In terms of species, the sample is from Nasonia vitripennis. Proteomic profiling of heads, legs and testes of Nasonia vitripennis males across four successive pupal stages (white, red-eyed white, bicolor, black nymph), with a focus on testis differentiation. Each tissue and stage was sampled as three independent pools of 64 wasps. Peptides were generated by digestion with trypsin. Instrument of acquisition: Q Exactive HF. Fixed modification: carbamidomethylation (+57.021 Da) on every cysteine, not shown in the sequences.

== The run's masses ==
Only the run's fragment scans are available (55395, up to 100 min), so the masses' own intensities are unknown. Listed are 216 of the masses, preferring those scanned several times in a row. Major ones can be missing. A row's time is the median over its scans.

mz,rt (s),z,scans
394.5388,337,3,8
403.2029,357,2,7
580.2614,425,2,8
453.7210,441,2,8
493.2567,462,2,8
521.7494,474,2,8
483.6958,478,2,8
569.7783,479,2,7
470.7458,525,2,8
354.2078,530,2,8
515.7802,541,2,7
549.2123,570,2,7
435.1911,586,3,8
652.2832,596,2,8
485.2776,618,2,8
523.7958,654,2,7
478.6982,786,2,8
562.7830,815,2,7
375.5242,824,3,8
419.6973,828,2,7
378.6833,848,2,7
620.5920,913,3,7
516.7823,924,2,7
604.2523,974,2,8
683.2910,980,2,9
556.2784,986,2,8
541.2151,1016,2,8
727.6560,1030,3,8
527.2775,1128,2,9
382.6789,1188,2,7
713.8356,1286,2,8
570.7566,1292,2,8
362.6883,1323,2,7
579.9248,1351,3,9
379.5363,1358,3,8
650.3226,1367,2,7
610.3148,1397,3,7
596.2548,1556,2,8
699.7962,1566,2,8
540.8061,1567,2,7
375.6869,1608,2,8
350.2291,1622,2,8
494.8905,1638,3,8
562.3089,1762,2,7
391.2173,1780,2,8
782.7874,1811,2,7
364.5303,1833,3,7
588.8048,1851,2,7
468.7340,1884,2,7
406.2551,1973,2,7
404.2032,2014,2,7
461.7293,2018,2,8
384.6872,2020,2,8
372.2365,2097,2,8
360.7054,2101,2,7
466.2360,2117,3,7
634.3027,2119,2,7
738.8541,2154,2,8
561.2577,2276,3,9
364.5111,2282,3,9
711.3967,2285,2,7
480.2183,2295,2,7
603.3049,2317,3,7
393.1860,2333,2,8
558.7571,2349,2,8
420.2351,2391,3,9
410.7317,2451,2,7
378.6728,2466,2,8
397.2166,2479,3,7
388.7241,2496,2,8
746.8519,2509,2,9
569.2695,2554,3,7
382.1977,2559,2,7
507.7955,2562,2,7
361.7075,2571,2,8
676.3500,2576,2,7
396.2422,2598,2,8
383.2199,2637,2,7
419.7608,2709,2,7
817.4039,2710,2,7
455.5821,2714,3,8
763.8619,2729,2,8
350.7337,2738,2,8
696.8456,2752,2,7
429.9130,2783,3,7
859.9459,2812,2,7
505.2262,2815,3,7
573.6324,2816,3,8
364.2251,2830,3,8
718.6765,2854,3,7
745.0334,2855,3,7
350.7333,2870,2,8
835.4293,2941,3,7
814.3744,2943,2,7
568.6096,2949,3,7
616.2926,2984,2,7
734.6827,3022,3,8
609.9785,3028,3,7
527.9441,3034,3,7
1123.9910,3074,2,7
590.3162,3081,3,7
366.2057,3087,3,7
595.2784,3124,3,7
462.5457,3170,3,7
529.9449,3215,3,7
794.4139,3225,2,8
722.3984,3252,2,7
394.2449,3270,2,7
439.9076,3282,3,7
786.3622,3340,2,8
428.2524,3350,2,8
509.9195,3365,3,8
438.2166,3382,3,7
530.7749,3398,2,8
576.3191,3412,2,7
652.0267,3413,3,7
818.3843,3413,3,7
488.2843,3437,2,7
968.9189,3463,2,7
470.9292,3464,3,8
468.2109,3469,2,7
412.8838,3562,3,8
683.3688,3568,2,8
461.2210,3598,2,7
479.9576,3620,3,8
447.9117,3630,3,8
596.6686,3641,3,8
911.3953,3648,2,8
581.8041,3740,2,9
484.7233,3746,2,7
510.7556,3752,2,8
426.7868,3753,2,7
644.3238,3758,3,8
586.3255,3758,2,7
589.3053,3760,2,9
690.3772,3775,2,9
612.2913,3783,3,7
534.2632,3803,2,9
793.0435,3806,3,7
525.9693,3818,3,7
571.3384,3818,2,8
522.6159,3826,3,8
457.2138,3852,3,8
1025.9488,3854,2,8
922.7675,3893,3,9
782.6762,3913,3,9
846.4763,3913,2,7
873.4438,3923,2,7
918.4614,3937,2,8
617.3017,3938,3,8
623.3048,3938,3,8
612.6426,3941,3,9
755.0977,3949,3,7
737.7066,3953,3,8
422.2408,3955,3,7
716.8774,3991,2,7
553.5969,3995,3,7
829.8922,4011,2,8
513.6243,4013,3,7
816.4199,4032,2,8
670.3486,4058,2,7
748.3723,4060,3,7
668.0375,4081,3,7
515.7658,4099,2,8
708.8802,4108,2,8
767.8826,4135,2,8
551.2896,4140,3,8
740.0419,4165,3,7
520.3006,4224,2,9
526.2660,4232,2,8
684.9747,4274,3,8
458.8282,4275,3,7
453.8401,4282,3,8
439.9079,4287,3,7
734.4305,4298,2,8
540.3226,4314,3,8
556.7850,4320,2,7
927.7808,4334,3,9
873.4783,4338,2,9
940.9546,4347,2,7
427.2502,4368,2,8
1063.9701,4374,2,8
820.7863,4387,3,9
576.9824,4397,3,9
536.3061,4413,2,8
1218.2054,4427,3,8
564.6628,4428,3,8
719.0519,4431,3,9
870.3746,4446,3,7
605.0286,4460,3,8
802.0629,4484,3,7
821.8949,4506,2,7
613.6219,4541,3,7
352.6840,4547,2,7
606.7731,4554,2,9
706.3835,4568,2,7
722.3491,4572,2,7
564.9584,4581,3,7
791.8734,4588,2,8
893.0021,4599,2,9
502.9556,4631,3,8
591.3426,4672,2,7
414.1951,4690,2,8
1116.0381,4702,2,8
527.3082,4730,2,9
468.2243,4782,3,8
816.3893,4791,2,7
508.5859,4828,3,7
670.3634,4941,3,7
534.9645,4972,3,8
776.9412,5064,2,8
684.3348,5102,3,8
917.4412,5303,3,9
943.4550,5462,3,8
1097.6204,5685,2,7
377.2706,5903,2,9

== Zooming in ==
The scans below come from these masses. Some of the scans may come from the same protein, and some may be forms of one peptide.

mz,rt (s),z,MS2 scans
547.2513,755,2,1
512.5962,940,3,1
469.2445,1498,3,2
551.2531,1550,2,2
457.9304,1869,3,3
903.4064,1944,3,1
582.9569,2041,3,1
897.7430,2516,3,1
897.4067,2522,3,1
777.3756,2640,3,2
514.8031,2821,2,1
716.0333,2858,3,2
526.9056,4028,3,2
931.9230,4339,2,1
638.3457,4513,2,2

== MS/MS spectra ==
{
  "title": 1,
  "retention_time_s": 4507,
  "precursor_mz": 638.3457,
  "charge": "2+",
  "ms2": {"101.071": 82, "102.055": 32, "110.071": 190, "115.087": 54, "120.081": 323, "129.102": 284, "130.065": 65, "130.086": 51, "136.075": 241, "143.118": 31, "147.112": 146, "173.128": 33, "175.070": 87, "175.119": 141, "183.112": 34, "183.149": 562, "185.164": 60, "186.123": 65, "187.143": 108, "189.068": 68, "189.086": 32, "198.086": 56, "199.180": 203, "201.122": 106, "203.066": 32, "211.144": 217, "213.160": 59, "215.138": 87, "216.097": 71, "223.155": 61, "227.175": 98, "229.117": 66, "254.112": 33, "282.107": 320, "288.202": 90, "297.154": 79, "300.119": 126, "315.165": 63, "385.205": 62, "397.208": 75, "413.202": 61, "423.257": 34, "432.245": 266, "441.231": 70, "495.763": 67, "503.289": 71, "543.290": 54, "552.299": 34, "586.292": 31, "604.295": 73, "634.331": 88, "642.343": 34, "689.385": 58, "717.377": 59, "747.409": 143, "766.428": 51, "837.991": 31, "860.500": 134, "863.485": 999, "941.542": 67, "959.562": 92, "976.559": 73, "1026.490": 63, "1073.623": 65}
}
Peak labels: 102.055 [E immonium] | 129.102 [y(1)-H2O] | 130.086 [y(1)-NH3] | 136.075 [Y immonium] | 147.112 [y(1)] | 175.070 [a(2)] | 203.066 [b(2)] | 282.107 [b(3)-H2O] | 300.119 [b(3)] | 385.205 [a(4)] | 413.202 [b(4)] | 423.257 [y(3)] | 432.245 [y(7)++] | 441.231 [PTIE internal] | 552.299 [y(4)] | 604.295 [PTIEY internal] | 717.377 [PTIEYL internal] | 766.428 [y(6)] | 863.485 [y(7)] | 976.559 [y(8)] | 1073.623 [y(9)]
Rank 1: DSPLPTIEYLK - almost certain
Protein: Inositol 2-dehydrogenase (100120331, A0A7M7HEE9)

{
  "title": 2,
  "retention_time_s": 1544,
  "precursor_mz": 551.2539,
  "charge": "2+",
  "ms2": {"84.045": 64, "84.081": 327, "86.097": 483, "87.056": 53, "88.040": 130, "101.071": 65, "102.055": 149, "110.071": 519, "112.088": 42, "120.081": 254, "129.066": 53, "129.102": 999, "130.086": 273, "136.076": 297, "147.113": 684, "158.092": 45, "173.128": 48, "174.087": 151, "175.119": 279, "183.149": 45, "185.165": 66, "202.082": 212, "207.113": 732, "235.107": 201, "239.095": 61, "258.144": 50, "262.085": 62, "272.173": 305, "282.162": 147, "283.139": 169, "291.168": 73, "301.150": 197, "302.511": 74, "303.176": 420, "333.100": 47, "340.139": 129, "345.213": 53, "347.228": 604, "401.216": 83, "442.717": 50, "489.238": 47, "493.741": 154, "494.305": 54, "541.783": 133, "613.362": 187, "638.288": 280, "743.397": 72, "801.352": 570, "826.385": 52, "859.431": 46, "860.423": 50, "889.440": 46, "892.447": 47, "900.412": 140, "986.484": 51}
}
Peak labels: 84.045 [Q-NH3 immonium] | 87.056 [a(1)] | 88.040 [D immonium] | 101.071 [Q immonium] | 112.088 [R-NH3 immonium] | 136.076 [Y immonium] | 158.092 [y(1)-NH3] | 174.087 [a(2)] | 175.119 [y(1)] | 202.082 [b(2)] | 283.139 [b(3)-H2O] | 301.150 [b(3)] | 303.176 [y(2)] | 638.288 [y(5)] | 801.352 [y(6)] | 900.412 [y(7)]
Rank 1: NSVYGYDQR - almost certain
Protein: Inositol 2-dehydrogenase (100120331, A0A7M7HEE9)

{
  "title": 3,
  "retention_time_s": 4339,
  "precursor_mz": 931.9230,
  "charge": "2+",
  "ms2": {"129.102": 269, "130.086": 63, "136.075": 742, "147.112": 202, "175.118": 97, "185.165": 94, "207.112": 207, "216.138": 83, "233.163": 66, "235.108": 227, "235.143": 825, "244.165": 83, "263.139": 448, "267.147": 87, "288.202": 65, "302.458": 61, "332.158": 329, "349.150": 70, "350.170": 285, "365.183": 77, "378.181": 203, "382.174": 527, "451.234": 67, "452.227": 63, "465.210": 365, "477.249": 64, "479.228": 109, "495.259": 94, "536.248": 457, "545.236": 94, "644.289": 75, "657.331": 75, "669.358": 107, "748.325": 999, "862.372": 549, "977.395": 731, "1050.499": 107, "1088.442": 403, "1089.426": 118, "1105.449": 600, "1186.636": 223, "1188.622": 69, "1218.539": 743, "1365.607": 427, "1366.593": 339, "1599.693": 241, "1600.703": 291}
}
Peak labels: 129.102 [y(1)-H2O] | 130.086 [y(1)-NH3] | 136.075 [Y immonium] | 147.112 [y(1)] | 207.112 [SF-CO internal] | 235.108 [SF internal] | 235.143 [a(2)] | 263.139 [b(2)] | 332.158 [b(3)-H2O] | 350.170 [b(3)] | 378.181 [y(3)] | 382.174 [SFF internal] | 465.210 [y(4)] | 479.228 [b(4)-H2O] | 495.259 [SFFL internal] | 536.248 [y(5)] | 748.325 [y(7)] | 862.372 [y(8)] | 977.395 [y(9)] | 1088.442 [y(10)-NH3] | 1105.449 [y(10)] | 1218.539 [y(11)] | 1365.607 [y(12)] | 1599.693 [y(14)] | 1600.703 [y(14) 13C]
Rank 1: YVSFFLQDNPDASCAK as its M+1 isotope - almost certain
Protein: SSD domain-containing protein (A0A7M7Q7Z2)

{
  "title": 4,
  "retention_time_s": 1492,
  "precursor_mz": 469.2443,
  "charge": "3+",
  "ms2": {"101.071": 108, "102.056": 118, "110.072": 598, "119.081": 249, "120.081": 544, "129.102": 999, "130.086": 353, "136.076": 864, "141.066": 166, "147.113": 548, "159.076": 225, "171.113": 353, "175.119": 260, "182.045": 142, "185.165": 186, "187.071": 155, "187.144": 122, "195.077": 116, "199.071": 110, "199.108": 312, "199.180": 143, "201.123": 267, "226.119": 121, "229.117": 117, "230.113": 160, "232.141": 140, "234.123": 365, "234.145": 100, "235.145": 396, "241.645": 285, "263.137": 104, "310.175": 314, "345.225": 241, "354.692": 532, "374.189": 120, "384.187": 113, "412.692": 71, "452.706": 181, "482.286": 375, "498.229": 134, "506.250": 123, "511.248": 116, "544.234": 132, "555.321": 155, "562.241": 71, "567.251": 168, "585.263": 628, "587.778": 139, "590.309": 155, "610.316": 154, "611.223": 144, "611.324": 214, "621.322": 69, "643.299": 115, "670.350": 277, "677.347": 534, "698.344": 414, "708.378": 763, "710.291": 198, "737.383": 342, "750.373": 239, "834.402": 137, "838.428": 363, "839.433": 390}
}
Peak labels: 102.056 [E immonium] | 110.072 [H immonium] | 175.119 [y(1)] | 232.141 [y(2)] | 241.645 [y(4)++] | 345.225 [y(3)] | 354.692 [y(6)++] | 482.286 [y(4)] | 498.229 [b(4)] | 567.251 [b(5)-H2O] | 585.263 [b(5)] | 611.324 [y(5)] | 670.350 [a(6)] | 698.344 [b(6)] | 708.378 [y(6)]
Rank 1: RPDESIPEHIGR - almost certain
Protein: SSD domain-containing protein (A0A7M7Q7Z2)

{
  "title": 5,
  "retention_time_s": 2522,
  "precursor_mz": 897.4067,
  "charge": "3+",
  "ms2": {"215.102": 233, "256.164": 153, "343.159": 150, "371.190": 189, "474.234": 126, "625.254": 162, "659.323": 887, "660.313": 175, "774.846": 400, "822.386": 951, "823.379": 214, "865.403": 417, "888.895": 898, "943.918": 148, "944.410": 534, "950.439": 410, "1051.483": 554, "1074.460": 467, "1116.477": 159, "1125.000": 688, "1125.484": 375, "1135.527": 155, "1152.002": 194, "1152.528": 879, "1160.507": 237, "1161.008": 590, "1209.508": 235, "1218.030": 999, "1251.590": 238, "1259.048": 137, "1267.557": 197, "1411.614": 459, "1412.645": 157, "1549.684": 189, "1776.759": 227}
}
Peak labels: 215.102 [VD internal] | 256.164 [b(3)] | 371.190 [b(4)] | 474.234 [y(4)] | 625.254 [PMHCV internal] | 659.323 [y(6)] | 774.846 [y(13)++] | 822.386 [y(7)] | 888.895 [y(15)++] | 943.918 [y(16)-H2O++] | 944.410 [y(16)-NH3++] | 950.439 [y(8)] | 1051.483 [y(9)] | 1074.460 [y(18)++] | 1116.477 [y(19)-NH3++] | 1125.000 [y(19)++] | 1125.484 [b(11)-NH3] | 1135.527 [y(10)-NH3] | 1152.002 [y(20)-NH3++] | 1152.528 [y(10)] | 1160.507 [y(20)++] | 1161.008 [y(20)++ 13C] | 1209.508 [y(21)-NH3++] | 1218.030 [y(21)++] | 1251.590 [y(11)] | 1259.048 [y(22)-NH3++] | 1267.557 [y(22)++] | 1411.614 [y(12)] | 1776.759 [y(15)]
Rank 1: GVVDATNEQPMHCVTTQYGQNGQR - almost certain
Protein: Inositol 2-dehydrogenase (100120331, A0A7M7HEE9)

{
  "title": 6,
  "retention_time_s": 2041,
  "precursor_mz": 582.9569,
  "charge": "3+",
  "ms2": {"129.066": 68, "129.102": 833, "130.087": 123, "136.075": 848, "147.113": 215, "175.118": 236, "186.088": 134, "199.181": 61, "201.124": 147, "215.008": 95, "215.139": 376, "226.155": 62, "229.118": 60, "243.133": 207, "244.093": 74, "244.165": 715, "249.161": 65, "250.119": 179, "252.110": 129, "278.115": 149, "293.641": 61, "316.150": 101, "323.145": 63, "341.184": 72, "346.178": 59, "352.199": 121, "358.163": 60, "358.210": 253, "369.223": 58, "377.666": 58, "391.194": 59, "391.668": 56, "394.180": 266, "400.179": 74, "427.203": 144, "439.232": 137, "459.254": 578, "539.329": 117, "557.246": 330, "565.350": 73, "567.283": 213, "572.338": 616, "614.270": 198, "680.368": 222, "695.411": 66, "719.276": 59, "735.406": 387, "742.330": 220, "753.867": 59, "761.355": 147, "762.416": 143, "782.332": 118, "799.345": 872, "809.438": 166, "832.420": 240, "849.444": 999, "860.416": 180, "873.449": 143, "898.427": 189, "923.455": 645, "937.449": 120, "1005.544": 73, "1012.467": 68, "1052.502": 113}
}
Peak labels: 129.102 [y(1)-H2O] | 130.087 [y(1)-NH3] | 136.075 [Y immonium] | 147.113 [y(1)] | 186.088 [GQ internal] | 215.139 [IT internal] | 226.155 [y(2)-H2O] | 244.165 [y(2)] | 250.119 [NY-CO internal] | 252.110 [b(3)] | 278.115 [NY internal] | 323.145 [b(4)] | 341.184 [y(3)-NH3] | 358.210 [y(3)] | 391.668 [b(9)-NH3++] | 394.180 [b(5)] | 400.179 [b(9)++] | 459.254 [y(4)] | 557.246 [b(6)] | 572.338 [y(5)] | 614.270 [b(7)] | 735.406 [y(6)] | 742.330 [b(8)] | 782.332 [b(9)-NH3] | 799.345 [b(9)] | 832.420 [y(7)-NH3] | 849.444 [y(7)] | 898.427 [b(10)] | 1005.544 [y(9)] | 1012.467 [b(11)]
Rank 1: GGHAAYGQGVNYITNPK - almost certain
Protein: SSD domain-containing protein (A0A7M7Q7Z2)

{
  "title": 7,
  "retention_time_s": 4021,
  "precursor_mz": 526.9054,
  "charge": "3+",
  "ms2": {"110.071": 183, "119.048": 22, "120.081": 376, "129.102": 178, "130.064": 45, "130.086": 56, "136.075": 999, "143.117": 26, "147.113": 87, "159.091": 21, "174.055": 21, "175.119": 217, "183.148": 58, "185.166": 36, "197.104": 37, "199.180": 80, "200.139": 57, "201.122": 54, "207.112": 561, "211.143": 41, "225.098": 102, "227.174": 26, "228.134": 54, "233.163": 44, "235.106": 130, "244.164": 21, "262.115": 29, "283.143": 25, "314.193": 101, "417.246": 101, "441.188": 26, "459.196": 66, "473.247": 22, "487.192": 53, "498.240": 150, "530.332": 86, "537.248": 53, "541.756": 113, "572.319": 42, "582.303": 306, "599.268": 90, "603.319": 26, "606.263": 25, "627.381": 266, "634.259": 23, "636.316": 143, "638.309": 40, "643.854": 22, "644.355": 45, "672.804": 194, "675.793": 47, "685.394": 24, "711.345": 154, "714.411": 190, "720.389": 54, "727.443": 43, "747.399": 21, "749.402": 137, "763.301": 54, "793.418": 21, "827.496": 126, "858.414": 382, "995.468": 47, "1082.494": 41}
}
Peak labels: 110.071 [H immonium] | 120.081 [F immonium] | 136.075 [Y immonium] | 175.119 [y(1)] | 197.104 [SH-CO internal] | 207.112 [a(2)] | 225.098 [SH internal] | 235.106 [b(2)] | 283.143 [y(4)-NH3++] | 487.192 [FDSH internal] | 498.240 [y(7)++] | 541.756 [y(8)++] | 582.303 [y(4)] | 599.268 [y(9)++] | 672.804 [y(10)++] | 711.345 [y(5)] | 858.414 [y(6)] | 995.468 [y(7)] | 1082.494 [y(8)]
Rank 1: AYFDSHFEPFYR - almost certain
Protein: SSD domain-containing protein (A0A7M7Q7Z2)
Probably co-isolated: KFNM(+15.99)VIISPILER (3+, m/z 525.97): 417.246 [y(3)] | 530.332 [y(4)] | 537.248 [b(4)] | 627.381 [y(5)] | 636.316 [b(5)] | 714.411 [y(6)] | 749.402 [b(6)] | 827.496 [y(7)]

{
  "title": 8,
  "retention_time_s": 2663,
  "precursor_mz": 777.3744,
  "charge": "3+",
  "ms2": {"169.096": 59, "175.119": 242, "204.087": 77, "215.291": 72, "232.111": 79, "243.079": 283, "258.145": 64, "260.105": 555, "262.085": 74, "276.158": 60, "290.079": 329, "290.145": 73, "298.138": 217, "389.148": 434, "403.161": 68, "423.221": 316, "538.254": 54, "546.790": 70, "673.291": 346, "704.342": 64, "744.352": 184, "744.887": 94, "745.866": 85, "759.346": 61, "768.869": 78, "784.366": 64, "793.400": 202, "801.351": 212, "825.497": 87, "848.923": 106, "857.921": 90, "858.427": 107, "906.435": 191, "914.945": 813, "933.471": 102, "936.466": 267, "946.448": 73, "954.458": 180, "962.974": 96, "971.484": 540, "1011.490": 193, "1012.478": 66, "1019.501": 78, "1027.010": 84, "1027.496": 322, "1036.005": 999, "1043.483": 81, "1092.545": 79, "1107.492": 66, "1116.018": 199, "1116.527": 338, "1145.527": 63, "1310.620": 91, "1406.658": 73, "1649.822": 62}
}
Peak labels: 232.111 [a(2)] | 258.145 [y(2)-H2O] | 260.105 [b(2)] | 262.085 [CE-CO internal] | 276.158 [y(2)] | 290.079 [CE internal] | 389.148 [b(3)] | 403.161 [CEI internal] | 423.221 [y(3)] | 538.254 [y(4)] | 546.790 [y(9)++] | 744.352 [y(18)+++] | 793.400 [y(13)++] | 848.923 [y(14)-H2O++] | 857.921 [y(14)++] | 858.427 [y(14)++ 13C] | 906.435 [y(15)-NH3++] | 914.945 [y(15)++] | 936.466 [y(8)] | 954.458 [b(16)++] | 962.974 [y(16)-NH3++] | 971.484 [y(16)++] | 1027.010 [y(17)-H2O++] | 1027.496 [y(17)-NH3++] | 1036.005 [y(17)++] | 1116.018 [y(18)++] | 1116.527 [y(18)++ 13C]
Rank 1: VCEINENELHRPTTVDFEK - almost certain
Protein: SSD domain-containing protein (A0A7M7Q7Z2)

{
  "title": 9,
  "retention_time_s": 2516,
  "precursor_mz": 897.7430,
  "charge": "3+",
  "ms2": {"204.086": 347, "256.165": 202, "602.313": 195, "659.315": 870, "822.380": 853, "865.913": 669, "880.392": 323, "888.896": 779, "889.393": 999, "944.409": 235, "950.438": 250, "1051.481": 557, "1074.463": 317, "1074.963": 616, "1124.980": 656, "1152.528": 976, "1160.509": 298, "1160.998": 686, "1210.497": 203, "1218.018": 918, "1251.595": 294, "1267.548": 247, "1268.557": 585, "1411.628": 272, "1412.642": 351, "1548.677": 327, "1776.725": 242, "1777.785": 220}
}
Peak labels: 256.165 [b(3)] | 659.315 [y(6)] | 822.380 [y(7)] | 880.392 [y(15)-NH3++] | 888.896 [y(15)++] | 889.393 [y(15)++ 13C] | 944.409 [y(16)-NH3++] | 950.438 [y(8)] | 1051.481 [y(9)] | 1074.463 [y(18)++] | 1074.963 [y(18)++ 13C] | 1124.980 [y(19)++] | 1152.528 [y(10)] | 1160.509 [y(20)++] | 1218.018 [y(21)++] | 1251.595 [y(11)] | 1267.548 [y(22)++] | 1411.628 [y(12)] | 1412.642 [y(12) 13C] | 1548.677 [y(13)]
Rank 1: GVVDATNEQPMHCVTTQYGQNGQR as its M+1 isotope - almost certain
Protein: Inositol 2-dehydrogenase (100120331, A0A7M7HEE9)

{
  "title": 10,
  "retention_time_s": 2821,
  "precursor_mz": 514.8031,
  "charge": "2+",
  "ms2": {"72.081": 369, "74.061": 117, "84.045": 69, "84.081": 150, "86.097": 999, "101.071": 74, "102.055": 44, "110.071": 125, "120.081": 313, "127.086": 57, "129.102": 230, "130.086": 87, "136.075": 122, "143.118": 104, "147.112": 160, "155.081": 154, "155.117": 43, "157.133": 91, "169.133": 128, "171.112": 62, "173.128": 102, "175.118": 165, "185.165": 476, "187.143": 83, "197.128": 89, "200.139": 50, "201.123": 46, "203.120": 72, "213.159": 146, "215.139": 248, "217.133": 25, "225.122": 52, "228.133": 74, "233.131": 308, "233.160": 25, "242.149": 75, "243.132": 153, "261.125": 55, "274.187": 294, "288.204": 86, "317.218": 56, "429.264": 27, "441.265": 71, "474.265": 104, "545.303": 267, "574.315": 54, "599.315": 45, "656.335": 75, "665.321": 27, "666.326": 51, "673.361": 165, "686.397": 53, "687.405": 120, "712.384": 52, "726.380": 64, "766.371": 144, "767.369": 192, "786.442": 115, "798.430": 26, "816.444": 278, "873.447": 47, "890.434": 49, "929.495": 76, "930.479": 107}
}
Peak labels: 72.081 [V immonium] | 84.045 [E-H2O immonium] | 84.081 [K-NH3 immonium] | 86.097 [L/I immonium] | 101.071 [Q immonium] | 102.055 [E immonium] | 129.102 [y(1)-H2O] | 130.086 [y(1)-NH3] | 147.112 [y(1)] | 185.165 [a(2)] | 213.159 [b(2)] | 317.218 [y(3)] | 574.315 [y(5)] | 687.405 [y(6)] | 712.384 [b(6)] | 798.430 [y(7)-H2O] | 816.444 [y(7)]
Rank 1: VLELQEGIK - almost certain
Protein: SSD domain-containing protein (A0A7M7Q7Z2)
Probably co-isolated: ELLQAGELR (2+, m/z 514.79): 175.118 [y(1)] | 243.132 [b(2)] | 288.204 [y(2)] | 474.265 [y(4)] | 545.303 [y(5)] | 673.361 [y(6)] | 786.442 [y(7)]

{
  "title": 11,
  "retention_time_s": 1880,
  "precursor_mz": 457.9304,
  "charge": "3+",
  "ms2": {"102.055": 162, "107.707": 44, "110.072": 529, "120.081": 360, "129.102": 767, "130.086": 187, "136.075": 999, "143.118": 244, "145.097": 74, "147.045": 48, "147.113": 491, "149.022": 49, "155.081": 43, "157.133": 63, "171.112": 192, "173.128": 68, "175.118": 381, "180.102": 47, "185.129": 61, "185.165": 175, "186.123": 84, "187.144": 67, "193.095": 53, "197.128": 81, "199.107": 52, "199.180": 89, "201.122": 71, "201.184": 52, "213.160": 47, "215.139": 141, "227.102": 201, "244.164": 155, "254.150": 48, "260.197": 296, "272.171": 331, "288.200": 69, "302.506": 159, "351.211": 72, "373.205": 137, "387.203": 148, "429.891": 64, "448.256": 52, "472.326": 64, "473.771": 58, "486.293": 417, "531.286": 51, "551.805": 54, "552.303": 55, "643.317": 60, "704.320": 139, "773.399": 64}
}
Peak labels: 102.055 [E immonium] | 110.072 [H immonium] | 129.102 [y(1)-H2O] | 130.086 [y(1)-NH3] | 143.118 [a(2)] | 147.113 [y(1)] | 171.112 [b(2)] | 260.197 [y(2)] | 387.203 [b(8)++] | 486.293 [y(4)] | 551.805 [y(10)++] | 552.303 [y(10)++ 13C] | 773.399 [b(8)]
Rank 1: VAVHASAHIPEIK - almost certain
Protein: Inositol 2-dehydrogenase (100120331, A0A7M7HEE9)

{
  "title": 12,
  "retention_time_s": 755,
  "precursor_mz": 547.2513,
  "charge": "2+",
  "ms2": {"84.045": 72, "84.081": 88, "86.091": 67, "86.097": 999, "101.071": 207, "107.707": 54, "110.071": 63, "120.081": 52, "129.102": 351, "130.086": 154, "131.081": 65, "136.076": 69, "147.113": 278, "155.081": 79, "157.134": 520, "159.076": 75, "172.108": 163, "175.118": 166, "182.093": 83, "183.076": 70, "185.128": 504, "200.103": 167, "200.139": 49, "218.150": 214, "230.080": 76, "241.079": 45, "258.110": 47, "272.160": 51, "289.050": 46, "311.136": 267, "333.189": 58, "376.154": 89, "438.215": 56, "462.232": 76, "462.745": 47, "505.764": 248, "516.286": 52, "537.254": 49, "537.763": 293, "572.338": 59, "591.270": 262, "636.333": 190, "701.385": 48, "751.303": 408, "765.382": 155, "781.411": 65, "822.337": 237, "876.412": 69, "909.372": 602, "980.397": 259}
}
Peak labels: 84.045 [E-H2O immonium] | 86.097 [L/I immonium] | 131.081 [AS-CO internal] | 157.134 [a(2)] | 159.076 [AS internal] | 175.118 [y(1)] | 185.128 [b(2)] | 272.160 [b(3)] | 333.189 [y(3)] | 376.154 [y(6)++] | 462.232 [y(4)] | 591.270 [y(5)] | 751.303 [y(6)] | 822.337 [y(7)] | 909.372 [y(8)] | 980.397 [y(9)]
Rank 1: IASACEESAR - almost certain
Protein: Inositol 2-dehydrogenase (100120331, A0A7M7HEE9)

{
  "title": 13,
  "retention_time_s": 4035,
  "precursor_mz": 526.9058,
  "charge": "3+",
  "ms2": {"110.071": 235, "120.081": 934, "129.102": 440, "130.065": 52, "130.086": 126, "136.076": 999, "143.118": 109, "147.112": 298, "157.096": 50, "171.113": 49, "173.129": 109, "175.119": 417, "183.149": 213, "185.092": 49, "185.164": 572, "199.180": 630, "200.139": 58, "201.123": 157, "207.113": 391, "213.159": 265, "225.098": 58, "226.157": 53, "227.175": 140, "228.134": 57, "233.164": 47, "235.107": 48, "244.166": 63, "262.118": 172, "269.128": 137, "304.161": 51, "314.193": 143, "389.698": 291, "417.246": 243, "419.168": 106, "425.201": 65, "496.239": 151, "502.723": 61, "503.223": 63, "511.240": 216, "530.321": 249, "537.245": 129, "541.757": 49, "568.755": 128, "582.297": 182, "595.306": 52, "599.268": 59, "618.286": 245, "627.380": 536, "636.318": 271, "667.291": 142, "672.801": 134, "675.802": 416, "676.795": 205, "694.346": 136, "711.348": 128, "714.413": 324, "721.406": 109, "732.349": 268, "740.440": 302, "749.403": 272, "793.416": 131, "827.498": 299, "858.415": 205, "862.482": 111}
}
Same precursor as scan 7 and at about the same time. The peaks in common include that scan's b(2), y(1), y(4), y(5), y(6), y(8)++, y(9)++ and y(10)++.
Peak labels: 110.071 [H immonium] | 120.081 [F immonium] | 136.076 [Y immonium] | 175.119 [y(1)] | 207.113 [a(2)] | 235.107 [b(2)] | 503.223 [y(11)+++] | 541.757 [y(8)++] | 582.297 [y(4)] | 599.268 [y(9)++] | 672.801 [y(10)++] | 711.348 [y(5)] | 858.415 [y(6)]
Rank 1: AYFDSHFEPFYR - almost certain
Protein: SSD domain-containing protein (A0A7M7Q7Z2)
Probably co-isolated: KFNM(+15.99)VIISPILER (3+, m/z 525.97): 304.161 [y(2)] | 417.246 [y(3)] | 537.245 [b(4)] | 627.380 [y(5)] | 636.318 [b(5)] | 714.413 [y(6)] | 749.403 [b(6)] | 827.498 [y(7)] | 862.482 [b(7)]

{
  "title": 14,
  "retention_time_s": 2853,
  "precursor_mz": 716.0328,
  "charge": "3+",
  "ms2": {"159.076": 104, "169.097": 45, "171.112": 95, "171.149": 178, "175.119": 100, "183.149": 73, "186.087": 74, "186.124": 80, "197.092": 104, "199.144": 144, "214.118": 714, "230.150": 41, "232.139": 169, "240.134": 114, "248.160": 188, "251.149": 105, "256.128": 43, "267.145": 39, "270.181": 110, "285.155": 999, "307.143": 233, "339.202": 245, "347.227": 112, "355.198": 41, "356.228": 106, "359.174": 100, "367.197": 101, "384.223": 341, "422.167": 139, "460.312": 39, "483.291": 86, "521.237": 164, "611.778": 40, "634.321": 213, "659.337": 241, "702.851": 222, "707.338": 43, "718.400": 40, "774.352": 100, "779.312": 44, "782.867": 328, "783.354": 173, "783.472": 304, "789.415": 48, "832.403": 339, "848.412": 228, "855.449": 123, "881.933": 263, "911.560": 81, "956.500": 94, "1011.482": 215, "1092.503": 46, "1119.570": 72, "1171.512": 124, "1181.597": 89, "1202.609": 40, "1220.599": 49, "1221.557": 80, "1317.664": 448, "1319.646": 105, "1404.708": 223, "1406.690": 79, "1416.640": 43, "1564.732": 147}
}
Peak labels: 171.112 [AV internal] | 171.149 [VV-CO internal] | 186.087 [NA internal] | 186.124 [a(2)] | 197.092 [b(2)-NH3] | 199.144 [VV internal] | 214.118 [b(2)] | 230.150 [y(2)-H2O] | 248.160 [y(2)] | 267.145 [b(3)-H2O] | 270.181 [AVV internal] | 285.155 [b(3)] | 347.227 [y(3)] | 356.228 [a(4)] | 359.174 [VVC internal] | 367.197 [b(4)-NH3] | 384.223 [b(4)] | 460.312 [y(4)] | 483.291 [b(5)] | 659.337 [y(11)++] | 702.851 [y(12)++] | 718.400 [y(6)] | 774.352 [y(13)-NH3++] | 782.867 [y(13)++] | 832.403 [y(14)++] | 855.449 [y(7)] | 881.933 [y(15)++] | 956.500 [y(8)] | 1119.570 [y(9)] | 1202.609 [y(10)-H2O] | 1220.599 [y(10)] | 1317.664 [y(11)] | 1404.708 [y(12)] | 1564.732 [y(13)]
Rank 1: VNAVVVCSPTYTHEEIVTK - almost certain
Protein: Inositol 2-dehydrogenase (100120331, A0A7M7HEE9)
Probably co-isolated: TGTCYDVIVDCK (2+, m/z 715.82): 159.076 [b(2)] | 307.143 [y(2)] | 422.167 [y(3)] | 521.237 [y(4)] | 634.321 [y(5)] | 848.412 [y(7)] | 1011.482 [y(8)] | 1171.512 [y(9)]

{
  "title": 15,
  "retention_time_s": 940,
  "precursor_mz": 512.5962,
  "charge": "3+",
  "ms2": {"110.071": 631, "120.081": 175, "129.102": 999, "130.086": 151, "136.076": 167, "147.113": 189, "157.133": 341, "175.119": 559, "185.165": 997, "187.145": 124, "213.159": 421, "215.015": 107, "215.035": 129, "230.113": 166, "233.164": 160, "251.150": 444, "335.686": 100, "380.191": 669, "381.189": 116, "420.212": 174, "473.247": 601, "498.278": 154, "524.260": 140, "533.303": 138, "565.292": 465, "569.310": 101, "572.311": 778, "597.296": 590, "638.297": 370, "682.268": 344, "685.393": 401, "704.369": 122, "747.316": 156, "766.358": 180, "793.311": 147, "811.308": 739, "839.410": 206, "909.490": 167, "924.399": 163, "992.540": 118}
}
Peak labels: 110.071 [H immonium] | 175.119 [y(1)] | 230.113 [b(3)] | 473.247 [y(4)] | 565.292 [y(10)-CH4SO++] | 572.311 [y(5)] | 597.296 [y(10)++] | 685.393 [y(6)] | 909.490 [y(8)]
Rank 1: AGTIHM(+15.99)SHLVSNPR - almost certain
Protein: Inositol 2-dehydrogenase (100120331, A0A7M7HEE9)

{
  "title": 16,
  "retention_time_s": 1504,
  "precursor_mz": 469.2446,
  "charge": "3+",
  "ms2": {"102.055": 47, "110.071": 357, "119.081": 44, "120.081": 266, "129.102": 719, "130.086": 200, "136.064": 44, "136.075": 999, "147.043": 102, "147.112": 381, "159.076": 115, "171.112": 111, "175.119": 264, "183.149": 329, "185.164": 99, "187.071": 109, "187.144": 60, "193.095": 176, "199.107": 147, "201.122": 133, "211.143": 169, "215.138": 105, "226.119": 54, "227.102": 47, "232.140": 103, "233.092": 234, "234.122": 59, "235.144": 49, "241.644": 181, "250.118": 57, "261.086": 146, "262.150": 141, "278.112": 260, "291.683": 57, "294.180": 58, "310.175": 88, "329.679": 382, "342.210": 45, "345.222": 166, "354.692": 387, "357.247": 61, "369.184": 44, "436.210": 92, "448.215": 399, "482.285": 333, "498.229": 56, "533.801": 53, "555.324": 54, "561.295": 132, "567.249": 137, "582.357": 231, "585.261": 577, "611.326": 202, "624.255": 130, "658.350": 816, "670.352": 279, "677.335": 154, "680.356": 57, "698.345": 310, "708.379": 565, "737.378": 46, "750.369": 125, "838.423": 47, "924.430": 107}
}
The same precursor as scan 4 and at about the same time. The peaks in common include that scan's y(1), y(2), y(3), y(4), y(4)++, y(5), y(6) and y(6)++.
Peak labels: 102.055 [E immonium] | 110.071 [H immonium] | 175.119 [y(1)] | 232.140 [y(2)] | 241.644 [y(4)++] | 345.222 [y(3)] | 354.692 [y(6)++] | 369.184 [b(3)] | 482.285 [y(4)] | 498.229 [b(4)] | 567.249 [b(5)-H2O] | 585.261 [b(5)] | 611.326 [y(5)] | 670.352 [a(6)] | 698.345 [b(6)] | 708.379 [y(6)] | 924.430 [b(8)]
Rank 1: RPDESIPEHIGR - almost certain
Protein: SSD domain-containing protein (A0A7M7Q7Z2)

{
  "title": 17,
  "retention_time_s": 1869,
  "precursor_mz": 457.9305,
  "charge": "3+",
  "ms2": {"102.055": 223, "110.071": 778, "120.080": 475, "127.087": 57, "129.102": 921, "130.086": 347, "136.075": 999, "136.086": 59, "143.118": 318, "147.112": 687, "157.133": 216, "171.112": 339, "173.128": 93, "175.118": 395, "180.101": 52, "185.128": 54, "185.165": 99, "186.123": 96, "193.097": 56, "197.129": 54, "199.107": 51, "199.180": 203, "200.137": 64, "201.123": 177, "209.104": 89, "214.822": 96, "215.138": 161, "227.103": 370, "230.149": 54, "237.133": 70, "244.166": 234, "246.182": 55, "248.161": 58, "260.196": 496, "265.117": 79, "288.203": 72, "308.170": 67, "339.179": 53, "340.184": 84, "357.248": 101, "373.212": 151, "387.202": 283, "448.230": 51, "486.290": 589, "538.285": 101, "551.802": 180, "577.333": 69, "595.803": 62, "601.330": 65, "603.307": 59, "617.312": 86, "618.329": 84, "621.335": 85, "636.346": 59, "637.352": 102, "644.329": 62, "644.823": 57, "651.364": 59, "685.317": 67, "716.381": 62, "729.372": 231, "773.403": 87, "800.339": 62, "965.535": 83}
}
Same precursor as scan 11 and at about the same time. Recurring here: that scan's b(2), b(8), b(8)++, y(1), y(2), y(4) and y(10)++.
Peak labels: 102.055 [E immonium] | 110.071 [H immonium] | 129.102 [y(1)-H2O] | 130.086 [y(1)-NH3] | 143.118 [a(2)] | 147.112 [y(1)] | 171.112 [b(2)] | 260.196 [y(2)] | 308.170 [AVH internal] | 340.184 [IPE internal] | 387.202 [b(8)++] | 486.290 [y(4)] | 551.802 [y(10)++] | 601.330 [y(11)++] | 618.329 [b(7)-H2O] | 636.346 [b(7)] | 773.403 [b(8)] | 965.535 [y(9)]
Rank 1: VAVHASAHIPEIK - almost certain
Protein: Inositol 2-dehydrogenase (100120331, A0A7M7HEE9)

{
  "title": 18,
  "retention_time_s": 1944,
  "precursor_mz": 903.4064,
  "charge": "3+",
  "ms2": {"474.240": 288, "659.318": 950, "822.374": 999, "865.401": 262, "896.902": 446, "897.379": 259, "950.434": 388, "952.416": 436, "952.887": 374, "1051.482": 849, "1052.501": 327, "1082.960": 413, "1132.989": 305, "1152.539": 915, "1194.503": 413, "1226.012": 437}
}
Peak labels: 474.240 [y(4)] | 659.318 [y(6)] | 822.374 [y(7)] | 896.902 [y(15)++] | 897.379 [b(9)-NH3] | 950.434 [y(8)] | 952.416 [y(16)-NH3++] | 1051.482 [y(9)] | 1132.989 [y(19)++] | 1152.539 [y(10)] | 1226.012 [y(21)++]
Rank 1: GVVDATNEQPM(+15.99)HCVTTQYGQNGQR as its M+2 isotope - highly likely
Protein: Inositol 2-dehydrogenase (100120331, A0A7M7HEE9)

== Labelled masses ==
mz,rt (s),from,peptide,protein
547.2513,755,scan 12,IASACEESAR,Inositol 2-dehydrogenase (A0A7M7HEE9)
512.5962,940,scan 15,AGTIHM(+15.99)SHLVSNPR,Inositol 2-dehydrogenase (A0A7M7HEE9)
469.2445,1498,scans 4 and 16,RPDESIPEHIGR,SSD domain-containing protein (A0A7M7Q7Z2)
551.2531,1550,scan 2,NSVYGYDQR,Inositol 2-dehydrogenase (A0A7M7HEE9)
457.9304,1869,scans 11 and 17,VAVHASAHIPEIK,Inositol 2-dehydrogenase (A0A7M7HEE9)
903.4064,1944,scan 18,GVVDATNEQPM(+15.99)HCVTTQYGQNGQR as its M+2 isotope,Inositol 2-dehydrogenase (A0A7M7HEE9)
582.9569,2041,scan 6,GGHAAYGQGVNYITNPK,SSD domain-containing protein (A0A7M7Q7Z2)
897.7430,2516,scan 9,GVVDATNEQPMHCVTTQYGQNGQR as its M+1 isotope,Inositol 2-dehydrogenase (A0A7M7HEE9)
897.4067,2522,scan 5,GVVDATNEQPMHCVTTQYGQNGQR,Inositol 2-dehydrogenase (A0A7M7HEE9)
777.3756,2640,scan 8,VCEINENELHRPTTVDFEK,SSD domain-containing protein (A0A7M7Q7Z2)
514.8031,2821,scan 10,VLELQEGIK,SSD domain-containing protein (A0A7M7Q7Z2)
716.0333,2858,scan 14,VNAVVVCSPTYTHEEIVTK,Inositol 2-dehydrogenase (A0A7M7HEE9)
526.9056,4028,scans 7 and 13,AYFDSHFEPFYR,SSD domain-containing protein (A0A7M7Q7Z2)
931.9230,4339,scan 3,YVSFFLQDNPDASCAK as its M+1 isotope,SSD domain-containing protein (A0A7M7Q7Z2)
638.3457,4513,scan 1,DSPLPTIEYLK,Inositol 2-dehydrogenase (A0A7M7HEE9)

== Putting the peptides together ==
- Scans 1, 2, 5, 9, 11, 12, 14, 15, 17 and 18: 7 peptides of Inositol 2-dehydrogenase (100120331, A0A7M7HEE9). These scans cover residues 55-68, 111-129, 200-210, 238-250, 277-285, 293-316 and 362-371 of its 389 residues.
- Scans 3, 4, 6, 7, 8, 10, 13 and 16: 6 peptides of SSD domain-containing protein (A0A7M7Q7Z2). These scans cover residues 456-467, 504-512, 781-792 and 1041-1092 of its 1387 residues.